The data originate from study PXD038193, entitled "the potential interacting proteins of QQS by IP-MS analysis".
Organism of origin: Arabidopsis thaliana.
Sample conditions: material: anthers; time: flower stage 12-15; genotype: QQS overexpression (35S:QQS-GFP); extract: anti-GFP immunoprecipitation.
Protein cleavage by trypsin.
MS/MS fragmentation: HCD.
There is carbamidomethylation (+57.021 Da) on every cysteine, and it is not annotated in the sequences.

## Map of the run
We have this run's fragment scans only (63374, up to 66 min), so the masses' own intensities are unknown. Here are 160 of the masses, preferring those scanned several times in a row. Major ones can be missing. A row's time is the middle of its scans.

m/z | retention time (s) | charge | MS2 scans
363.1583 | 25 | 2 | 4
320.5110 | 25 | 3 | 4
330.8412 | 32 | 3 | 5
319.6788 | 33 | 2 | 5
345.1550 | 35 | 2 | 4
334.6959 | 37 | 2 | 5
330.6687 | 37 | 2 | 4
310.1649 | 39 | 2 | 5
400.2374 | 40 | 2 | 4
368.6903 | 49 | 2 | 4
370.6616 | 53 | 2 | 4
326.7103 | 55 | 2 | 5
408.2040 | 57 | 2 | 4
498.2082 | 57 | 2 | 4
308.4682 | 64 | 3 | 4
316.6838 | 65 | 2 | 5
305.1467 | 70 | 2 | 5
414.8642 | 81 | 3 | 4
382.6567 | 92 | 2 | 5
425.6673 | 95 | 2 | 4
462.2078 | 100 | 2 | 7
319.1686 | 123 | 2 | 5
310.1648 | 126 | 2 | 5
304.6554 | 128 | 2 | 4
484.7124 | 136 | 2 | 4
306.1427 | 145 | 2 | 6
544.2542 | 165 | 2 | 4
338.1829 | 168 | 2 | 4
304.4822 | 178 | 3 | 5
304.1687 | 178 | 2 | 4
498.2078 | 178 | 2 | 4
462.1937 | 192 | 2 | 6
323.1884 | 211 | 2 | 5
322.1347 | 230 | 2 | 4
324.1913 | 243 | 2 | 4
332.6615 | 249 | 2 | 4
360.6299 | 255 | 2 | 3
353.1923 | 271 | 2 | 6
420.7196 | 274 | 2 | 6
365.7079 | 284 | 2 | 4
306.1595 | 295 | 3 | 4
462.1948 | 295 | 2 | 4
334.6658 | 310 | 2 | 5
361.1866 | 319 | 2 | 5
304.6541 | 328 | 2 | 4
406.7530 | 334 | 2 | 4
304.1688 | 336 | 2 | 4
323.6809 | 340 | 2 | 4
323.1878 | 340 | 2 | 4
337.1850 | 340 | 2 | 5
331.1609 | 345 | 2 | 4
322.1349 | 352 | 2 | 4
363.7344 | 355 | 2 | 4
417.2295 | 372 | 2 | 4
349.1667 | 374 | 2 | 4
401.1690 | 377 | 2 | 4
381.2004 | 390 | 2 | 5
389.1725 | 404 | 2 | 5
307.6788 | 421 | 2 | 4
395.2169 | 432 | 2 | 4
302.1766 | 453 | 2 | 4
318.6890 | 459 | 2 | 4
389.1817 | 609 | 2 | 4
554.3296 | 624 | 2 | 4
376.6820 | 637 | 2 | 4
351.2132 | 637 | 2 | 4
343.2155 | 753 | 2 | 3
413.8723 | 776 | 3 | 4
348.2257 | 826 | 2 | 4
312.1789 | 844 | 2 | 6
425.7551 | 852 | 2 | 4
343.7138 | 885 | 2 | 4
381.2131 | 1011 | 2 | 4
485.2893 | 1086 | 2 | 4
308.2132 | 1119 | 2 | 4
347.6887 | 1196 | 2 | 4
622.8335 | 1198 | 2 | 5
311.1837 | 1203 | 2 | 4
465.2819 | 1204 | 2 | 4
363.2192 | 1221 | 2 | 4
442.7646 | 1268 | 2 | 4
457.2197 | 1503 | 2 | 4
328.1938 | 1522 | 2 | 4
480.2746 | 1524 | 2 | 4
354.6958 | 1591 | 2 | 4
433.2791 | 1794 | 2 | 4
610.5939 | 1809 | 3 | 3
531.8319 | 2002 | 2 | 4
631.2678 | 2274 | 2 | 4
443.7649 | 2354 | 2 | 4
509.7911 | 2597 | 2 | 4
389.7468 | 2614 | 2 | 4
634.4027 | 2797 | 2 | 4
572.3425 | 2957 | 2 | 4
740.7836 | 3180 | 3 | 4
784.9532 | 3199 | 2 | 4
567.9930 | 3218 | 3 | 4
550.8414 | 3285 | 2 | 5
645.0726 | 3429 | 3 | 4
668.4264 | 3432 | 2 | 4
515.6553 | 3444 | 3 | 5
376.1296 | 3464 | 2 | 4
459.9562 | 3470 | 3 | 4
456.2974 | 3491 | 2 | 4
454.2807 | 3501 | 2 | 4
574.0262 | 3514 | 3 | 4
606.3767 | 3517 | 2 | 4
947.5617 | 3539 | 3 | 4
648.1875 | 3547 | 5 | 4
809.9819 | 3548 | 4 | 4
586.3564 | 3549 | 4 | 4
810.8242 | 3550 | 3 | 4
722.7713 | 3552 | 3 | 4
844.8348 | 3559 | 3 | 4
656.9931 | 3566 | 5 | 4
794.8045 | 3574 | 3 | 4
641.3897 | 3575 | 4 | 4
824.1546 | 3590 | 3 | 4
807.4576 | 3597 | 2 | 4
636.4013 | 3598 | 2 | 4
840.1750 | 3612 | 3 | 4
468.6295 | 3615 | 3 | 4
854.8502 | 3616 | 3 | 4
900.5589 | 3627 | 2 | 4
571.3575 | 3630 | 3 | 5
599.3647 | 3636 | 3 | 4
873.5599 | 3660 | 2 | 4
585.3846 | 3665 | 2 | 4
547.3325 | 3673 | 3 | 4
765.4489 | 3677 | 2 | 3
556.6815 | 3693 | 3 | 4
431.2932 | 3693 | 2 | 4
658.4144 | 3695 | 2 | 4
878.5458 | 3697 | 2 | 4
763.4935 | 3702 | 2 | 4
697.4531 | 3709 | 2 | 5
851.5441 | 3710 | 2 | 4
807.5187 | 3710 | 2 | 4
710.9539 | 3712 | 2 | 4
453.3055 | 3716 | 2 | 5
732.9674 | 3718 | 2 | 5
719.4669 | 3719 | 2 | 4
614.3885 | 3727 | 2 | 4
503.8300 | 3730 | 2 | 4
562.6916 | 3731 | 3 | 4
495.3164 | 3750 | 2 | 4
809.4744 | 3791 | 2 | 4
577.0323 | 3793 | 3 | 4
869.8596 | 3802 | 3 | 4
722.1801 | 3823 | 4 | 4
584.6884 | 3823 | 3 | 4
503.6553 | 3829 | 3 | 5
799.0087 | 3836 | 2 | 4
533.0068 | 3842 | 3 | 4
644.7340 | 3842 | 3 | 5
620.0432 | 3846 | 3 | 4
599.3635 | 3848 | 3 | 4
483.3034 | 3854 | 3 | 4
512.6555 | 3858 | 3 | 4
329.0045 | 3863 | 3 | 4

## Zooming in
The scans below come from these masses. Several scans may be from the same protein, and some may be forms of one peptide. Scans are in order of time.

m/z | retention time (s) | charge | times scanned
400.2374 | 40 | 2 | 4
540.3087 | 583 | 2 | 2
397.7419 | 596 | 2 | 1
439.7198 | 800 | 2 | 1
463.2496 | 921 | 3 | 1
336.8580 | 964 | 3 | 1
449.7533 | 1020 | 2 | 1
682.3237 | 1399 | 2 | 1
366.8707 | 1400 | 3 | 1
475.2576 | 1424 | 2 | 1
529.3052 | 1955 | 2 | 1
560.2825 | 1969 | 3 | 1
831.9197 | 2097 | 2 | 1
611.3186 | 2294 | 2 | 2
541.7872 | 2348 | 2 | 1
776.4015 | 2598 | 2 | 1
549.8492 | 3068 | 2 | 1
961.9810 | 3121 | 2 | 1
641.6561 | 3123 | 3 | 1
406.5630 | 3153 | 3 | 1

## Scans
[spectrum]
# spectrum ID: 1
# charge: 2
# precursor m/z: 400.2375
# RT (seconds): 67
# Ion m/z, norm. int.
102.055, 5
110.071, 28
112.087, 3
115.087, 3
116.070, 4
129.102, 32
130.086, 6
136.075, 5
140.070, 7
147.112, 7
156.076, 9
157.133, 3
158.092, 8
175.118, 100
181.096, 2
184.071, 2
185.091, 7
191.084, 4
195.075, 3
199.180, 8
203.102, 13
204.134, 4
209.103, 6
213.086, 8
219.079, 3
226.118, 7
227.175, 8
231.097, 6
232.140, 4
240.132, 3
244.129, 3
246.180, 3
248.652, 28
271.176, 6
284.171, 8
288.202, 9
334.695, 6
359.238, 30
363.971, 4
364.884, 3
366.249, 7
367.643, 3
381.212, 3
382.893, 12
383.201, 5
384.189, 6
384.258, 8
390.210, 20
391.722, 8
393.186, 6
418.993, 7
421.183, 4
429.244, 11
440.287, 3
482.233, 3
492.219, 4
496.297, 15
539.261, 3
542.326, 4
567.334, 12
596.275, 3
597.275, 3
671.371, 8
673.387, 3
Call: KEIPQGK, probability 0.90
Protein: Large ribosomal subunit protein eL6y (RPL6B, Q9C9C6)
Assigned peaks: 102.055: immonium E, 129.102: y1-H2O, 130.086: y1-NH3, 147.112: y1, 204.134: y2, 240.132: b2-H2O, 391.722: parent-NH3++, 429.244: y4, 542.326: y5, 671.371: y6

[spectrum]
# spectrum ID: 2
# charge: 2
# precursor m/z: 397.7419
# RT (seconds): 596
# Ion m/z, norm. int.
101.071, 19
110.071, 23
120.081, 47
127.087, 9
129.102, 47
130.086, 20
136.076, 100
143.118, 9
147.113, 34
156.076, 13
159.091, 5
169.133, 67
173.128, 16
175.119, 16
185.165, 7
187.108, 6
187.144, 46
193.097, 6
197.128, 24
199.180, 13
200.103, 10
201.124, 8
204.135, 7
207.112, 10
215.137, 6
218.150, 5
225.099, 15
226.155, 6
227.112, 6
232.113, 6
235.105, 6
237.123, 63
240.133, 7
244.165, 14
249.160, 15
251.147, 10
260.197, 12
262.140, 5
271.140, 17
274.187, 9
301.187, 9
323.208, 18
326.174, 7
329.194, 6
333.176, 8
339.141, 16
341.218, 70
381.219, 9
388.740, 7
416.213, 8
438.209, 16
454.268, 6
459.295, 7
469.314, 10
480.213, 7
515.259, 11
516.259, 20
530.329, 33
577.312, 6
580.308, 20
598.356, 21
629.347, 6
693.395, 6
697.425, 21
Call: PVEKPPK, probability 0.99
Protein: Large ribosomal subunit protein eL6y (RPL6B, Q9C9C6) (or a close relative)
Assigned peaks: 129.102: y1-H2O, 130.086: y1-NH3, 147.113: y1, 169.133: a2, 197.128: b2, 226.155: y2-H2O, 244.165: y2, 323.208: y3-H2O, 326.174: b3, 341.218: y3, 388.740: parent-H2O++, 454.268: b4, 469.314: y4, 598.356: y5, 697.425: y6

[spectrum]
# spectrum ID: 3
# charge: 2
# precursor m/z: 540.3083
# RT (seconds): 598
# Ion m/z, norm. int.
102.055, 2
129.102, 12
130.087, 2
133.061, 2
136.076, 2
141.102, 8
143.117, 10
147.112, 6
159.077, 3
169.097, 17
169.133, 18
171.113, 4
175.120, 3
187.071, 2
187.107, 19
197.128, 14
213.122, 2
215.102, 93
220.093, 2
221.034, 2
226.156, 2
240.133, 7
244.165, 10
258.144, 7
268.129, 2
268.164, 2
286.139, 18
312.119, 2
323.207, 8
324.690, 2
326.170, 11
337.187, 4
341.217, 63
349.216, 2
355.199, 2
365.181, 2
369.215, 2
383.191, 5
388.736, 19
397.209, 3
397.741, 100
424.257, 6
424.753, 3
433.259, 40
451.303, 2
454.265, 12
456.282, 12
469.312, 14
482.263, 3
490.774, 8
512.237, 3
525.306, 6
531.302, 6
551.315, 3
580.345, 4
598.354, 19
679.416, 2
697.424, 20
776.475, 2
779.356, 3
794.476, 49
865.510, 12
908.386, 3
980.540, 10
Against scan 2, the neutral mass is about 285.13 Da heavier. Recurring here: scan 2's y1, y2, y3, y4, y5 and y6. Shifted by that mass: scan 2's b2 to 482.263 (b5 here).
Call: VDAPVEKPPK, probability 0.99
Protein: Large ribosomal subunit protein eL6y (RPL6B, Q9C9C6) (or a close relative)
Assigned peaks: 102.055: immonium E, 129.102: y1-H2O, 130.087: y1-NH3, 141.102: internal AP-CO, 147.112: y1, 159.077: internal DA-CO, 169.097: internal AP, 169.133: internal PV-CO, 187.071: internal DA, 187.107: a2, 197.128: internal PV, 215.102: b2, 226.156: y2-H2O, 244.165: y2, 258.144: a3, 268.129: b3-H2O, 268.164: internal APV, 286.139: b3, 323.207: y3-H2O, 326.170: internal PVE, 341.217: y3, 349.216: y6++, 355.199: a4, 365.181: b4-H2O, 383.191: b4, 388.736: y7-H2O++, 397.209: internal APVE, 397.741: y7++, 424.257: y8-H2O++, 433.259: y8++, 451.303: y4-H2O, 454.265: a5, 469.312: y4, 482.263: b5, 490.774: y9++, 531.302: parent-H2O++, 551.315: internal PVEKP, 580.345: y5-H2O, 598.354: y5, 679.416: y6-H2O, 697.424: y6, 794.476: y7, 865.510: y8, 980.540: y9

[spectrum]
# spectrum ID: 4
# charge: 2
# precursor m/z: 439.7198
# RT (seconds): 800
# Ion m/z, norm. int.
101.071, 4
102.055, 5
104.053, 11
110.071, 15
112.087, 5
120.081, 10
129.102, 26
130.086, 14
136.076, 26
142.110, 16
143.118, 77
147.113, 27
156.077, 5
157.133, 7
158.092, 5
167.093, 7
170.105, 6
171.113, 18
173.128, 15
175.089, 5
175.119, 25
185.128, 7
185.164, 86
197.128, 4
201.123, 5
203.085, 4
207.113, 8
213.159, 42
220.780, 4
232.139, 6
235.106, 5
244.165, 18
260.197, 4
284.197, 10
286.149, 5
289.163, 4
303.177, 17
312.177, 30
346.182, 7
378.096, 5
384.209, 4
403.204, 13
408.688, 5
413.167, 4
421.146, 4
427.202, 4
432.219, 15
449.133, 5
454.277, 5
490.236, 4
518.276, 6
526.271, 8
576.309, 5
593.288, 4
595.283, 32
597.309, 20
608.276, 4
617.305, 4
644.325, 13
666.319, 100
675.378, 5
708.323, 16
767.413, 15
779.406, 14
Call: GIDDM[Oxidation]ALK, probability 0.98
Protein: T-complex protein 1 subunit alpha (CCT1, P28769)
Assigned peaks: 104.053: immonium M, 129.102: y1-H2O, 130.086: y1-NH3, 143.118: a2, 147.113: y1, 171.113: b2, 260.197: y2, 644.325: y6-CH4SO, 708.323: y6

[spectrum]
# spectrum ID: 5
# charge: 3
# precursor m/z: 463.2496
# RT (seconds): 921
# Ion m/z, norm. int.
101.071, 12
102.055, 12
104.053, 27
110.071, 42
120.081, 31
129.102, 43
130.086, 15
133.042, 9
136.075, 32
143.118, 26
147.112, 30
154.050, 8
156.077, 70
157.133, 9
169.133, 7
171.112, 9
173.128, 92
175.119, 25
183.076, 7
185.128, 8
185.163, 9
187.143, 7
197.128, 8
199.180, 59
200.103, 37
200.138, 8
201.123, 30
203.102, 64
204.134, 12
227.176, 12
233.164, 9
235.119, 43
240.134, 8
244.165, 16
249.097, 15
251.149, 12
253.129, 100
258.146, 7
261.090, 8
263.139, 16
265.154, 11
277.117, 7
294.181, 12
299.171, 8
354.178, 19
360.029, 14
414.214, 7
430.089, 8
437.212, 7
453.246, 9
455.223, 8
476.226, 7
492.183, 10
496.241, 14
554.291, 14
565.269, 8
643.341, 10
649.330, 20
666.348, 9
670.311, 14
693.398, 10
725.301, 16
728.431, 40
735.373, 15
Call: LIQHENVTVTPH, probability 0.99
Protein: D-3-phosphoglycerate dehydrogenase 2, chloroplastic (PGDH2, O04130)
Assigned peaks: 101.071: immonium Q, 102.055: immonium E, 110.071: immonium H, 156.077: y1, 199.180: a2, 227.176: b2, 235.119: y2-H2O, 253.129: y2, 354.178: y3, 453.246: y4, 554.291: y5, 735.373: b6

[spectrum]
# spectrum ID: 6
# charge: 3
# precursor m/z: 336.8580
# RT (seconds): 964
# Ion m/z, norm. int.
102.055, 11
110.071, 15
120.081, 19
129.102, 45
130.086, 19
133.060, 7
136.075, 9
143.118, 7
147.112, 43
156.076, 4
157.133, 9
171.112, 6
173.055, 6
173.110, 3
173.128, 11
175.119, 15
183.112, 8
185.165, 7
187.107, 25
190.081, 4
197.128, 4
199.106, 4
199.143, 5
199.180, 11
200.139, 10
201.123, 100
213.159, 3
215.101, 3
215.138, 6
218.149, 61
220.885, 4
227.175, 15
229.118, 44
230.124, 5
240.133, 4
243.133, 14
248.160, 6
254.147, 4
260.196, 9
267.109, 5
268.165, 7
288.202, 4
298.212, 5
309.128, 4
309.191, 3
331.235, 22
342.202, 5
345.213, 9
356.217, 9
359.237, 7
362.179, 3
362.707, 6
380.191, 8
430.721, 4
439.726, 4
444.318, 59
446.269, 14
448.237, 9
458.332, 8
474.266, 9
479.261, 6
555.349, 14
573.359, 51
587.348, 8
Call: LGNHLDALR, probability 0.90
Protein: Nuclear pore complex protein NUP93A (NUP93A, O22224)
Assigned peaks: 110.071: immonium H, 143.118: a2, 171.112: b2, 175.119: y1, 288.202: y2, 359.237: y3, 362.707: y6++, 439.726: y8-NH3++, 448.237: y8++, 474.266: y4, 587.348: y5

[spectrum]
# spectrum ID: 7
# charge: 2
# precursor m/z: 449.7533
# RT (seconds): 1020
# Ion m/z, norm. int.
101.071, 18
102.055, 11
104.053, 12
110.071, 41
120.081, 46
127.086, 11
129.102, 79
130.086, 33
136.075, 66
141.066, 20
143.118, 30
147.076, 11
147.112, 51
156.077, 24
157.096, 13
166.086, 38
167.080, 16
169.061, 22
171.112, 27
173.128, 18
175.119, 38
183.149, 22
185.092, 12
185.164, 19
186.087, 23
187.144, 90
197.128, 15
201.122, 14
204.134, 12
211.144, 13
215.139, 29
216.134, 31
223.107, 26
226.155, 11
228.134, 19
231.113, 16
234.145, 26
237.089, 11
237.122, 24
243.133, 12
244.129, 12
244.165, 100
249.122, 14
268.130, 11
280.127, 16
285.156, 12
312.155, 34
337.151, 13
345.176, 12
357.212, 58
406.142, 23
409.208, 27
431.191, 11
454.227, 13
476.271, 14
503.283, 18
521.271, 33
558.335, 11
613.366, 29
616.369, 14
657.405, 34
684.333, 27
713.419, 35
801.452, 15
Call: ANPIENIK, probability 0.70 or none of these, probability 0.30
Protein: Alpha-humulene/(-)-(E)-beta-caryophyllene synthase (TPS21, Q84UU4), if the peptide is right
Assigned peaks: 102.055: immonium E, 129.102: y1-H2O, 130.086: y1-NH3, 147.112: y1, 169.061: b2-NH3, 186.087: b2, 357.212: y6++, 503.283: y4, 616.369: y5, 713.419: y6

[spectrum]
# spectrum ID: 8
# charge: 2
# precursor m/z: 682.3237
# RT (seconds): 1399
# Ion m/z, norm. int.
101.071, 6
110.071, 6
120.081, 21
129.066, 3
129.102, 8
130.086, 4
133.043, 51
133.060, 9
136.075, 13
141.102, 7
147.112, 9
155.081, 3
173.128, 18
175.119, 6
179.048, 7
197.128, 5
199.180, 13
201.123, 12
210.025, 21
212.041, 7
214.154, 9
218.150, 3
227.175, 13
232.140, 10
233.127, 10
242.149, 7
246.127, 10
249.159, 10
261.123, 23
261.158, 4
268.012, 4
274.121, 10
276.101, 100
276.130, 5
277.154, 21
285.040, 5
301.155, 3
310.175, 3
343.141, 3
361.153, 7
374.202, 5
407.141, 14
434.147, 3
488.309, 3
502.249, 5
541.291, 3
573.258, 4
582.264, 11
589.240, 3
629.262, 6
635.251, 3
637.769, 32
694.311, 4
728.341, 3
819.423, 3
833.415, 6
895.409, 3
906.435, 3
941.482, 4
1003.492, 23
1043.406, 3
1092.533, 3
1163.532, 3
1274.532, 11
Call: SLCPSDTDLVEK, probability 0.99
Protein: Probable methyltransferase At1g29790 (CLSC5, Q8RWB7)
Assigned peaks: 129.102: y1-H2O, 130.086: y1-NH3, 133.043: immonium C(cam), 147.112: y1, 173.128: a2, 201.123: b2, 343.141: b3-H2O, 361.153: b3, 488.309: y4, 502.249: y9++, 573.258: y10-H2O++, 582.264: y10++, 906.435: y8, 1003.492: y9, 1163.532: y10

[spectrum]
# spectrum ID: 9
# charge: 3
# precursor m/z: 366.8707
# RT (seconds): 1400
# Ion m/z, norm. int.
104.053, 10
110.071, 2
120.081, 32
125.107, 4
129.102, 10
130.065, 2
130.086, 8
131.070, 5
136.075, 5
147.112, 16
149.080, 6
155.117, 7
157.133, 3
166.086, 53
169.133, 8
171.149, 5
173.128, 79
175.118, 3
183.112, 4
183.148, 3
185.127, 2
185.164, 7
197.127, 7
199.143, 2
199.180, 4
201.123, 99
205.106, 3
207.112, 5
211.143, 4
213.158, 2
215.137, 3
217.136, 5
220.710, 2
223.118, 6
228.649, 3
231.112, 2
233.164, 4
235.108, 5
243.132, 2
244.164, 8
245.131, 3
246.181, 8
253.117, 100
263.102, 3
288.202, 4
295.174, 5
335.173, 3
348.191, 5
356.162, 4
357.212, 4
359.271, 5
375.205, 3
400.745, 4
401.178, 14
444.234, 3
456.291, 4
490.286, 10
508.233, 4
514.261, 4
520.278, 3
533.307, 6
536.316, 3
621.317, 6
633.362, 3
Call: REDIPIMPK, probability 0.90
Protein: Glutamate--cysteine ligase, chloroplastic (GSH1, P46309)
Assigned peaks: 104.053: immonium M, 129.102: y1-H2O, 130.086: y1-NH3, 147.112: y1, 244.164: y2, 375.205: y3, 401.178: b3, 514.261: b4

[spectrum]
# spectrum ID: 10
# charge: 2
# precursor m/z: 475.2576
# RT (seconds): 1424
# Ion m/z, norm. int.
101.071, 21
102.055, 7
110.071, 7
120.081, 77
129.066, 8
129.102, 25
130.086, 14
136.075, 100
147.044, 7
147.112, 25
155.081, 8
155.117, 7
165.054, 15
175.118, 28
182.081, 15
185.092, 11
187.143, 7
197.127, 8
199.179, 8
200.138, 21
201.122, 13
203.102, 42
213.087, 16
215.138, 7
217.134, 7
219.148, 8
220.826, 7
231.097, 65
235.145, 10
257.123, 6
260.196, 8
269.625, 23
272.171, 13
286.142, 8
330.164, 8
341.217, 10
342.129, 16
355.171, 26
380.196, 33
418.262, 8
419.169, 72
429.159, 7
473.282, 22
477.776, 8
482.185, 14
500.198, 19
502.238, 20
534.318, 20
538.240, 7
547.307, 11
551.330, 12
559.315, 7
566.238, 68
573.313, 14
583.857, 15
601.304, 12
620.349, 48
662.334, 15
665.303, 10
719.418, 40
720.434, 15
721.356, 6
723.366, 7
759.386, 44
Call: TEVFGIQR, probability 0.95
Protein: Chlorophyll a-b binding protein CP29.3, chloroplastic (LHCB4.3, Q9S7W1)
Assigned peaks: 101.071: immonium Q, 102.055: immonium E, 120.081: immonium F, 175.118: y1, 203.102: a2, 213.087: b2-H2O, 231.097: b2, 330.164: b3, 473.282: y4, 620.349: y5, 719.418: y6

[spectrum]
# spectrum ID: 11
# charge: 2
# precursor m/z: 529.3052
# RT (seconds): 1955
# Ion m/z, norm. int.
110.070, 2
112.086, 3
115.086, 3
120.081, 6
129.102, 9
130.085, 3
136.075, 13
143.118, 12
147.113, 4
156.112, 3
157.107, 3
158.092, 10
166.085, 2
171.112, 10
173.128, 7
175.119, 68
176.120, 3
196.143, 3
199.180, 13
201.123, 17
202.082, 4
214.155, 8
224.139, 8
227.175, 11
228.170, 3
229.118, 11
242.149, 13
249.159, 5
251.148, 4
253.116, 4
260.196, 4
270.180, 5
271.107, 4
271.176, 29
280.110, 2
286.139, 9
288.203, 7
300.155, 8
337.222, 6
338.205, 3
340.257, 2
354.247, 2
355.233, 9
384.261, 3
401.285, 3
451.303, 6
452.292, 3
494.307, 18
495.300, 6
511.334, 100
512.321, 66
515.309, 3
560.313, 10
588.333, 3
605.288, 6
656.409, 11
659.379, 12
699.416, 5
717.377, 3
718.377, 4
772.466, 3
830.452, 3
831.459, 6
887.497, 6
Call: GLDLVNGTIR, probability 0.98
Protein: T-complex protein 1 subunit alpha (CCT1, P28769)
Assigned peaks: 112.086: immonium R-NH3, 143.118: a2, 157.107: y1-H2O, 158.092: y1-NH3, 171.112: b2, 175.119: y1, 271.176: y2-NH3, 286.139: b3, 288.203: y2, 560.313: y5, 659.379: y6, 772.466: y7, 887.497: y8

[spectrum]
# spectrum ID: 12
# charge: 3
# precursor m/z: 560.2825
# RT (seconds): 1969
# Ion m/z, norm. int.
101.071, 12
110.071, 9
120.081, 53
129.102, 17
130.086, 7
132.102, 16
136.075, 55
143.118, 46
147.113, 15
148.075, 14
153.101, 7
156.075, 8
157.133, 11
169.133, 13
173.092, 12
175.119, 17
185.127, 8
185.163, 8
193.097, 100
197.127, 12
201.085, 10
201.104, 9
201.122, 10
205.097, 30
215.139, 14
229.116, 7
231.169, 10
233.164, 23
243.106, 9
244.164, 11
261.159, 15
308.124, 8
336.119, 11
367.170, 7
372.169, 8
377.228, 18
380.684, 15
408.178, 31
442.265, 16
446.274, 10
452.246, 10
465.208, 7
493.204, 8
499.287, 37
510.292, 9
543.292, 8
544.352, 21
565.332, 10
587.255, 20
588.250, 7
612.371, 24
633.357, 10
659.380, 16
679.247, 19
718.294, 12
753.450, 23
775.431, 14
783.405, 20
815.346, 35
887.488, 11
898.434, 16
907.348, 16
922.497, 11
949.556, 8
Relative to scan 11, this peptide measures about 621.23 Da heavier. Shared peaks include that scan's y1, y6 and y8. Shifted by that mass: scan 11's b3 to 907.348 (b8 here).
Call: HYSSM[Oxidation]GLDLVNGTIR, probability 0.90
Protein: T-complex protein 1 subunit alpha (CCT1, P28769)
Assigned peaks: 110.071: immonium H, 136.075: immonium Y, 175.119: y1, 446.274: y4, 543.292: y5-NH3, 659.380: y6, 679.247: b6, 887.488: y8, 907.348: b8

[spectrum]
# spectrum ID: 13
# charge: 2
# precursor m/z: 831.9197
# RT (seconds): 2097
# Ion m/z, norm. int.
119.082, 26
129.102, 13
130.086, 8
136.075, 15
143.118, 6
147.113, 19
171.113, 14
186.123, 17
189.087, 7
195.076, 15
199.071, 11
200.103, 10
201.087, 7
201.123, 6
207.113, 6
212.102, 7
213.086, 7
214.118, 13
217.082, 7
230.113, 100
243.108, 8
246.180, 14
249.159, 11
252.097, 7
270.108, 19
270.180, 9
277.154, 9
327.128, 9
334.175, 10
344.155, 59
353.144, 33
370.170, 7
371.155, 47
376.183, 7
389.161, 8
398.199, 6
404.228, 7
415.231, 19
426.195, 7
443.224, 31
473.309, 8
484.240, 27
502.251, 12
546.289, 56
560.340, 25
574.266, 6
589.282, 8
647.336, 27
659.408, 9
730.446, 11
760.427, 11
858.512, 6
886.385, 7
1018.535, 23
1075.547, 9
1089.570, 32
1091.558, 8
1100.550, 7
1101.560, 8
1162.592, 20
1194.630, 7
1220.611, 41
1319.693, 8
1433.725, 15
Call: TQNVMACQAVSNIVK, probability 0.99
Protein: T-complex protein 1 subunit alpha (CCT1, P28769)
Assigned peaks: 129.102: y1-H2O, 130.086: y1-NH3, 143.118: internal AV-CO, 147.113: y1, 171.113: internal AV, 186.123: internal NV-CO, 200.103: internal QA, 212.102: b2-H2O, 213.086: b2-NH3, 214.118: internal NV, 230.113: b2, 243.108: internal QN, 246.180: y2, 327.128: b3-NH3, 344.155: b3, 415.231: a4, 426.195: b4-NH3, 443.224: b4, 473.309: y4, 560.340: y5, 574.266: b5, 659.408: y6, 730.446: y7, 858.512: y8, 1018.535: y9, 1089.570: y10, 1220.611: y11, 1433.725: y13

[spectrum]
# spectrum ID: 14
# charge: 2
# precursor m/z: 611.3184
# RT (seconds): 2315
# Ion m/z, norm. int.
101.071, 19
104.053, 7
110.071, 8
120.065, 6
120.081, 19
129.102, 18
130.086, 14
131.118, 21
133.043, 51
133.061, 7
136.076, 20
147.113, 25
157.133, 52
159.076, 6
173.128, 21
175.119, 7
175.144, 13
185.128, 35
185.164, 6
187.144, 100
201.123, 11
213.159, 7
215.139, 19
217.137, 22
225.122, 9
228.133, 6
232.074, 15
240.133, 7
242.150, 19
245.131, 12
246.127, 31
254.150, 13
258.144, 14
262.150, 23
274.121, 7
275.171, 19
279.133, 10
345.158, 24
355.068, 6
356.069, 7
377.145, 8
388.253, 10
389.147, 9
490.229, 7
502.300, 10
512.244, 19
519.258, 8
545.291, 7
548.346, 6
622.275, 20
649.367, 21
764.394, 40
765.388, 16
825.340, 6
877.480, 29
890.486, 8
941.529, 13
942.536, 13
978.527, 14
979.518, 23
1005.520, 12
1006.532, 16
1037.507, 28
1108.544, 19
Call: IACLDFNLQK, probability 0.99
Protein: T-complex protein 1 subunit alpha (CCT1, P28769)
Assigned peaks: 101.071: immonium Q, 120.081: immonium F, 129.102: y1-H2O, 130.086: y1-NH3, 133.043: immonium C(cam), 147.113: y1, 157.133: a2, 185.128: b2, 258.144: y2-NH3, 275.171: y2, 345.158: b3, 377.145: internal DFN, 388.253: y3, 389.147: internal CLD, 490.229: internal LDFN, 502.300: y4, 519.258: y8++, 649.367: y5, 764.394: y6, 877.480: y7, 1037.507: y8, 1108.544: y9

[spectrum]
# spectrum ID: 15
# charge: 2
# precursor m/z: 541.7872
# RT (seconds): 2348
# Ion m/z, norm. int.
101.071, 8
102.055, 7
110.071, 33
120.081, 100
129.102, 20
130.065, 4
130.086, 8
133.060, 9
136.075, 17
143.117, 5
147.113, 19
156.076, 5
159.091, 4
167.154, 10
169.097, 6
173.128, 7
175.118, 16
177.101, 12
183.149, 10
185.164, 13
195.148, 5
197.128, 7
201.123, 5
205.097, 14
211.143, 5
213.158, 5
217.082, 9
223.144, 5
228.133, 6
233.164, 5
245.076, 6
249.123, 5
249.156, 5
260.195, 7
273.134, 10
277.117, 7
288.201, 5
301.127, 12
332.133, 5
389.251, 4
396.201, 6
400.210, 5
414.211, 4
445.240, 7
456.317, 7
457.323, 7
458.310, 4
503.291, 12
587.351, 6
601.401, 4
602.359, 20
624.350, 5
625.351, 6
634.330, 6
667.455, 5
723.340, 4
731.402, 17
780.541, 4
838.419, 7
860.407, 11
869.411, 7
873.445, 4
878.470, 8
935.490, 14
Call: FGFEVNTLR, probability 0.99
Protein: Glutamate--cysteine ligase, chloroplastic (GSH1, P46309)
Assigned peaks: 102.055: immonium E, 120.081: immonium F, 175.118: y1, 177.101: a2, 205.097: b2, 288.201: y2, 389.251: y3, 503.291: y4, 602.359: y5, 731.402: y6, 878.470: y7, 935.490: y8

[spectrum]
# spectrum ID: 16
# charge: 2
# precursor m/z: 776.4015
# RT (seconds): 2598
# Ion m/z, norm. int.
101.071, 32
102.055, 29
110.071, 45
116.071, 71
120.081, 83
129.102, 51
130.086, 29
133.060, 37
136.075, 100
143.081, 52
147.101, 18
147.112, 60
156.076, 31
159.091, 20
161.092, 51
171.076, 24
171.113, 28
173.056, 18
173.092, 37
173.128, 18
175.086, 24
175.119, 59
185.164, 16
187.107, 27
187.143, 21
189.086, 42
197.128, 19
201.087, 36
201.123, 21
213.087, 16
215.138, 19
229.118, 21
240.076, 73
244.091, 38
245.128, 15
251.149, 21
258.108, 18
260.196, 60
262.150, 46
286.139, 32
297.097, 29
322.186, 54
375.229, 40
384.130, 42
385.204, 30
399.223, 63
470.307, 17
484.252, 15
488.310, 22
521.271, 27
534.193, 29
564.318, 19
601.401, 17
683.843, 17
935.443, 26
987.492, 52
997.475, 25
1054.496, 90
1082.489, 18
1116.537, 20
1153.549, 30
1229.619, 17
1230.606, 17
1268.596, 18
Call: LGIDVGGGTGSFAAAMK, probability 0.90
Protein: Probable methyltransferase At1g29790 (CLSC5, Q8RWB7)
Assigned peaks: 120.081: immonium F, 129.102: y1-H2O, 130.086: y1-NH3, 147.112: y1, 171.113: b2, 399.223: b4, 997.475: y11, 1054.496: y12, 1268.596: y14

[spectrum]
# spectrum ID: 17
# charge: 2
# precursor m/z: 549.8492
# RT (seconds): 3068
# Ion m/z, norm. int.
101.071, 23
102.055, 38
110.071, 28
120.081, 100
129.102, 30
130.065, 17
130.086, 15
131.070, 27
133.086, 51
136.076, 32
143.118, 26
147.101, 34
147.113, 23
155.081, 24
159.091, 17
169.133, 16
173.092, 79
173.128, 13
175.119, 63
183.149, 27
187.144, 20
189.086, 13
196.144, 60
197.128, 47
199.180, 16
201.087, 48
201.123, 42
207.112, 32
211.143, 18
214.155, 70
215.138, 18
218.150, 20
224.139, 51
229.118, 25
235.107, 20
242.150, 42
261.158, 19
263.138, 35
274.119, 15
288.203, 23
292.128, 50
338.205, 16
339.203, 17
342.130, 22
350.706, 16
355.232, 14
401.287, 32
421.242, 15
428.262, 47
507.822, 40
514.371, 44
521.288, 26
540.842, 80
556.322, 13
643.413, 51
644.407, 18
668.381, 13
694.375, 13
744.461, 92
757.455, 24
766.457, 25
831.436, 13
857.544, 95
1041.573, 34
Call: QLLTEILLR, probability 0.99
Protein: Nuclear pore complex protein NUP93A (NUP93A, O22224)
Assigned peaks: 101.071: a1, 102.055: immonium E, 175.119: y1, 214.155: a2, 224.139: b2-H2O, 242.150: b2, 288.203: y2, 338.205: b3-NH3, 355.232: b3, 401.287: y3, 514.371: y4, 540.842: parent-H2O++, 643.413: y5, 744.461: y6, 857.544: y7

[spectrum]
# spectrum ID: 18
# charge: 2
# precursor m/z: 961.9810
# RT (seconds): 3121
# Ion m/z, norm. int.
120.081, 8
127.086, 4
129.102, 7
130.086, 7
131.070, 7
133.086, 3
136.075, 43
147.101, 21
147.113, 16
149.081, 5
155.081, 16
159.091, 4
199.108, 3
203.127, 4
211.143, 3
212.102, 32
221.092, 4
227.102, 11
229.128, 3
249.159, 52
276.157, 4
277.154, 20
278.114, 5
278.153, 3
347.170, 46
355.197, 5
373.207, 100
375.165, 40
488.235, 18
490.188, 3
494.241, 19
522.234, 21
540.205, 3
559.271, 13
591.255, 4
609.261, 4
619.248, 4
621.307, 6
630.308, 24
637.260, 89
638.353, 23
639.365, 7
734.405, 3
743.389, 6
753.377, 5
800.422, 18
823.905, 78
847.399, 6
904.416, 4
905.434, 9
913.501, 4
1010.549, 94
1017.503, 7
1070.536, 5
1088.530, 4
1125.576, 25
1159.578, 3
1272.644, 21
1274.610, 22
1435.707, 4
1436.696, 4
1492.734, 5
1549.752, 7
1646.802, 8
Call: IYPGGYFDPLGLAADPEK, probability 0.99
Protein: Chlorophyll a-b binding protein CP29.3, chloroplastic (LHCB4.3, Q9S7W1)
Assigned peaks: 120.081: immonium F, 127.086: internal PG-CO, 129.102: y1-H2O, 130.086: y1-NH3, 136.075: immonium Y, 147.113: y1, 155.081: internal PG, 199.108: internal PE-CO, 211.143: internal PL, 212.102: internal PGG, 221.092: internal GY, 227.102: internal PE, 249.159: a2, 276.157: y2, 277.154: b2, 278.114: internal GGY, 355.197: y3-H2O, 373.207: y3, 375.165: internal YPGG, 488.235: y4, 522.234: internal PGGYF, 559.271: y5, 630.308: y6, 637.260: internal PGGYFD, 743.389: y7, 823.905: y16++, 905.434: y17++, 913.501: y9, 1010.549: y10, 1125.576: y11, 1272.644: y12, 1492.734: y14, 1549.752: y15, 1646.802: y16

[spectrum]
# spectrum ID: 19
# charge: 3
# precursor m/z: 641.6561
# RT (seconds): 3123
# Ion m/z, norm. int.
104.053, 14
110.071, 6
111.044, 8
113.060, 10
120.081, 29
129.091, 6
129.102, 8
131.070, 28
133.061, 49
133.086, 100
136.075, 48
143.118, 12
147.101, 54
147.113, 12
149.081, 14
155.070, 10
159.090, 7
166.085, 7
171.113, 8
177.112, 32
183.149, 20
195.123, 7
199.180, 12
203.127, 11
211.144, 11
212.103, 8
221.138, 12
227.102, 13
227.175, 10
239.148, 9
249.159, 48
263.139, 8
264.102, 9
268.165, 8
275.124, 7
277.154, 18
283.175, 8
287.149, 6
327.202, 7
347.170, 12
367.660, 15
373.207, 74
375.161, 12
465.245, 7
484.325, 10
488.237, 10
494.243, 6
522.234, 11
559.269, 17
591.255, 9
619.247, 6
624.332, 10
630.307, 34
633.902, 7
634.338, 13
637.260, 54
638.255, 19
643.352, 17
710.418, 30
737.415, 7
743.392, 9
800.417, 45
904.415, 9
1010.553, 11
Same neutral mass as scan 18, in a different charge state and at about the same time. Shared peaks include scan 18's b2, y1, y3, y4, y5, y6, y7 and y10.
Call: IYPGGYFDPLGLAADPEK, probability 0.99
Protein: Chlorophyll a-b binding protein CP29.3, chloroplastic (LHCB4.3, Q9S7W1)
Assigned peaks: 120.081: immonium F, 129.102: y1-H2O, 136.075: immonium Y, 147.113: y1, 212.103: internal PGG, 249.159: a2, 268.165: internal PLG, 277.154: b2, 373.207: y3, 488.237: y4, 522.234: internal PGGYF, 559.269: y5, 630.307: y6, 637.260: internal PGGYFD, 743.392: y7, 800.417: y8, 1010.553: y10

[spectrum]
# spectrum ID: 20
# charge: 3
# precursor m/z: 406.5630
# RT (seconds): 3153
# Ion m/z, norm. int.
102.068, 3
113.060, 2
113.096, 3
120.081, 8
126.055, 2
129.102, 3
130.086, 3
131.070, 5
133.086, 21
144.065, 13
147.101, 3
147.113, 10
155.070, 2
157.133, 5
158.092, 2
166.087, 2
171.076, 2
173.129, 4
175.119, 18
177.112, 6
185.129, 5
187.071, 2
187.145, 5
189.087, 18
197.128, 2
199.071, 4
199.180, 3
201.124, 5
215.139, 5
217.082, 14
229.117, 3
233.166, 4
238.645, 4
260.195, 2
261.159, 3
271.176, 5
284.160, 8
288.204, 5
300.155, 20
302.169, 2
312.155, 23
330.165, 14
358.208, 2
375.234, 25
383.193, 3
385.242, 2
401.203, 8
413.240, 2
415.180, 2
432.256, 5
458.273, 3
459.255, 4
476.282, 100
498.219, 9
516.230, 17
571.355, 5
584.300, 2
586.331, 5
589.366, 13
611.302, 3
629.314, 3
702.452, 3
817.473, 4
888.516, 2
Call: DTIADIITSIR, probability 0.99
Protein: Small ribosomal subunit protein uS8c (rps8, P56801)
Assigned peaks: 157.133: internal IA-CO, 158.092: y1-NH3, 173.129: internal SI-CO, 175.119: y1, 185.129: internal IA, 187.071: internal AD, 187.145: internal TI-CO, 189.087: a2, 197.128: internal TI-H2O, 199.071: b2-H2O, 201.124: internal SI, 215.139: internal TI, 217.082: b2, 229.117: internal DI, 238.645: y4++, 271.176: y2-NH3, 288.204: y2, 300.155: internal IAD, 302.169: a3, 312.155: b3-H2O, 330.165: b3, 358.208: y3-NH3, 375.234: y3, 383.193: b4-H2O, 401.203: b4, 413.240: internal IADI, 458.273: y4-H2O, 459.255: y4-NH3, 476.282: y4, 498.219: b5-H2O, 516.230: b5, 571.355: y5-H2O, 589.366: y5, 611.302: b6-H2O, 629.314: b6, 702.452: y6, 817.473: y7, 888.516: y8

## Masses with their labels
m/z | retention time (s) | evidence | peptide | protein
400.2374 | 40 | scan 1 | KEIPQGK | RPL6B
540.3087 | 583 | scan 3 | VDAPVEKPPK | RPL6B (or a close relative)
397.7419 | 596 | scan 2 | PVEKPPK | RPL6B (or a close relative)
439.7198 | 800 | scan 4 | GIDDM[Oxidation]ALK | CCT1
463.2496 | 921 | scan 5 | LIQHENVTVTPH | PGDH2
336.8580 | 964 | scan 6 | LGNHLDALR | NUP93A
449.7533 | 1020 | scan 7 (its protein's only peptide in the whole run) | ANPIENIK (uncertain) | TPS21, if the peptide is right (rests on one peptide)
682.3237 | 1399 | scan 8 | SLCPSDTDLVEK | CLSC5
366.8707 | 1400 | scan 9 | REDIPIMPK | GSH1
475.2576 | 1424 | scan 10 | TEVFGIQR | LHCB4.3
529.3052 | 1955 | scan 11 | GLDLVNGTIR | CCT1
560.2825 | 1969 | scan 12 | HYSSM[Oxidation]GLDLVNGTIR | CCT1
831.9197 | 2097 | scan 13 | TQNVMACQAVSNIVK | CCT1
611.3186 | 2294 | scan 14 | IACLDFNLQK | CCT1
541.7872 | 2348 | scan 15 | FGFEVNTLR | GSH1
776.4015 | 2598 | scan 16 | LGIDVGGGTGSFAAAMK | CLSC5
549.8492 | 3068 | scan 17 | QLLTEILLR | NUP93A
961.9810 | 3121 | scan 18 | IYPGGYFDPLGLAADPEK | LHCB4.3
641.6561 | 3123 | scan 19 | IYPGGYFDPLGLAADPEK | LHCB4.3
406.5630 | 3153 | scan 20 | DTIADIITSIR | rps8

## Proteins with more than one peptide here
- Scans 1, 2 and 3: 3 peptides of Large ribosomal subunit protein eL6y (RPL6B, Q9C9C6). These scans cover residues 54-63 and 185-191 of its 233 residues. 2 of the peptides could also come from a close relative.
- Scans 4, 11, 12, 13 and 14: 5 peptides of T-complex protein 1 subunit alpha (CCT1, P28769). These scans cover residues 22-36, 237-246, 294-301 and 485-499 of its 545 residues.
- Scans 6 and 17: 2 peptides of Nuclear pore complex protein NUP93A (NUP93A, O22224). These scans cover residues 622-630 and 768-776 of its 861 residues.
- Scans 8 and 16: 2 peptides of Probable methyltransferase At1g29790 (CLSC5, Q8RWB7). These scans cover residues 126-137 and 228-244 of its 378 residues.
- Scans 9 and 15: 2 peptides of Glutamate--cysteine ligase, chloroplastic (GSH1, P46309). These scans cover residues 117-125 and 218-226 of its 522 residues.
- Scans 10, 18 and 19: 2 peptides of Chlorophyll a-b binding protein CP29.3, chloroplastic (LHCB4.3, Q9S7W1). These scans cover residues 129-136 and 217-234 of its 276 residues.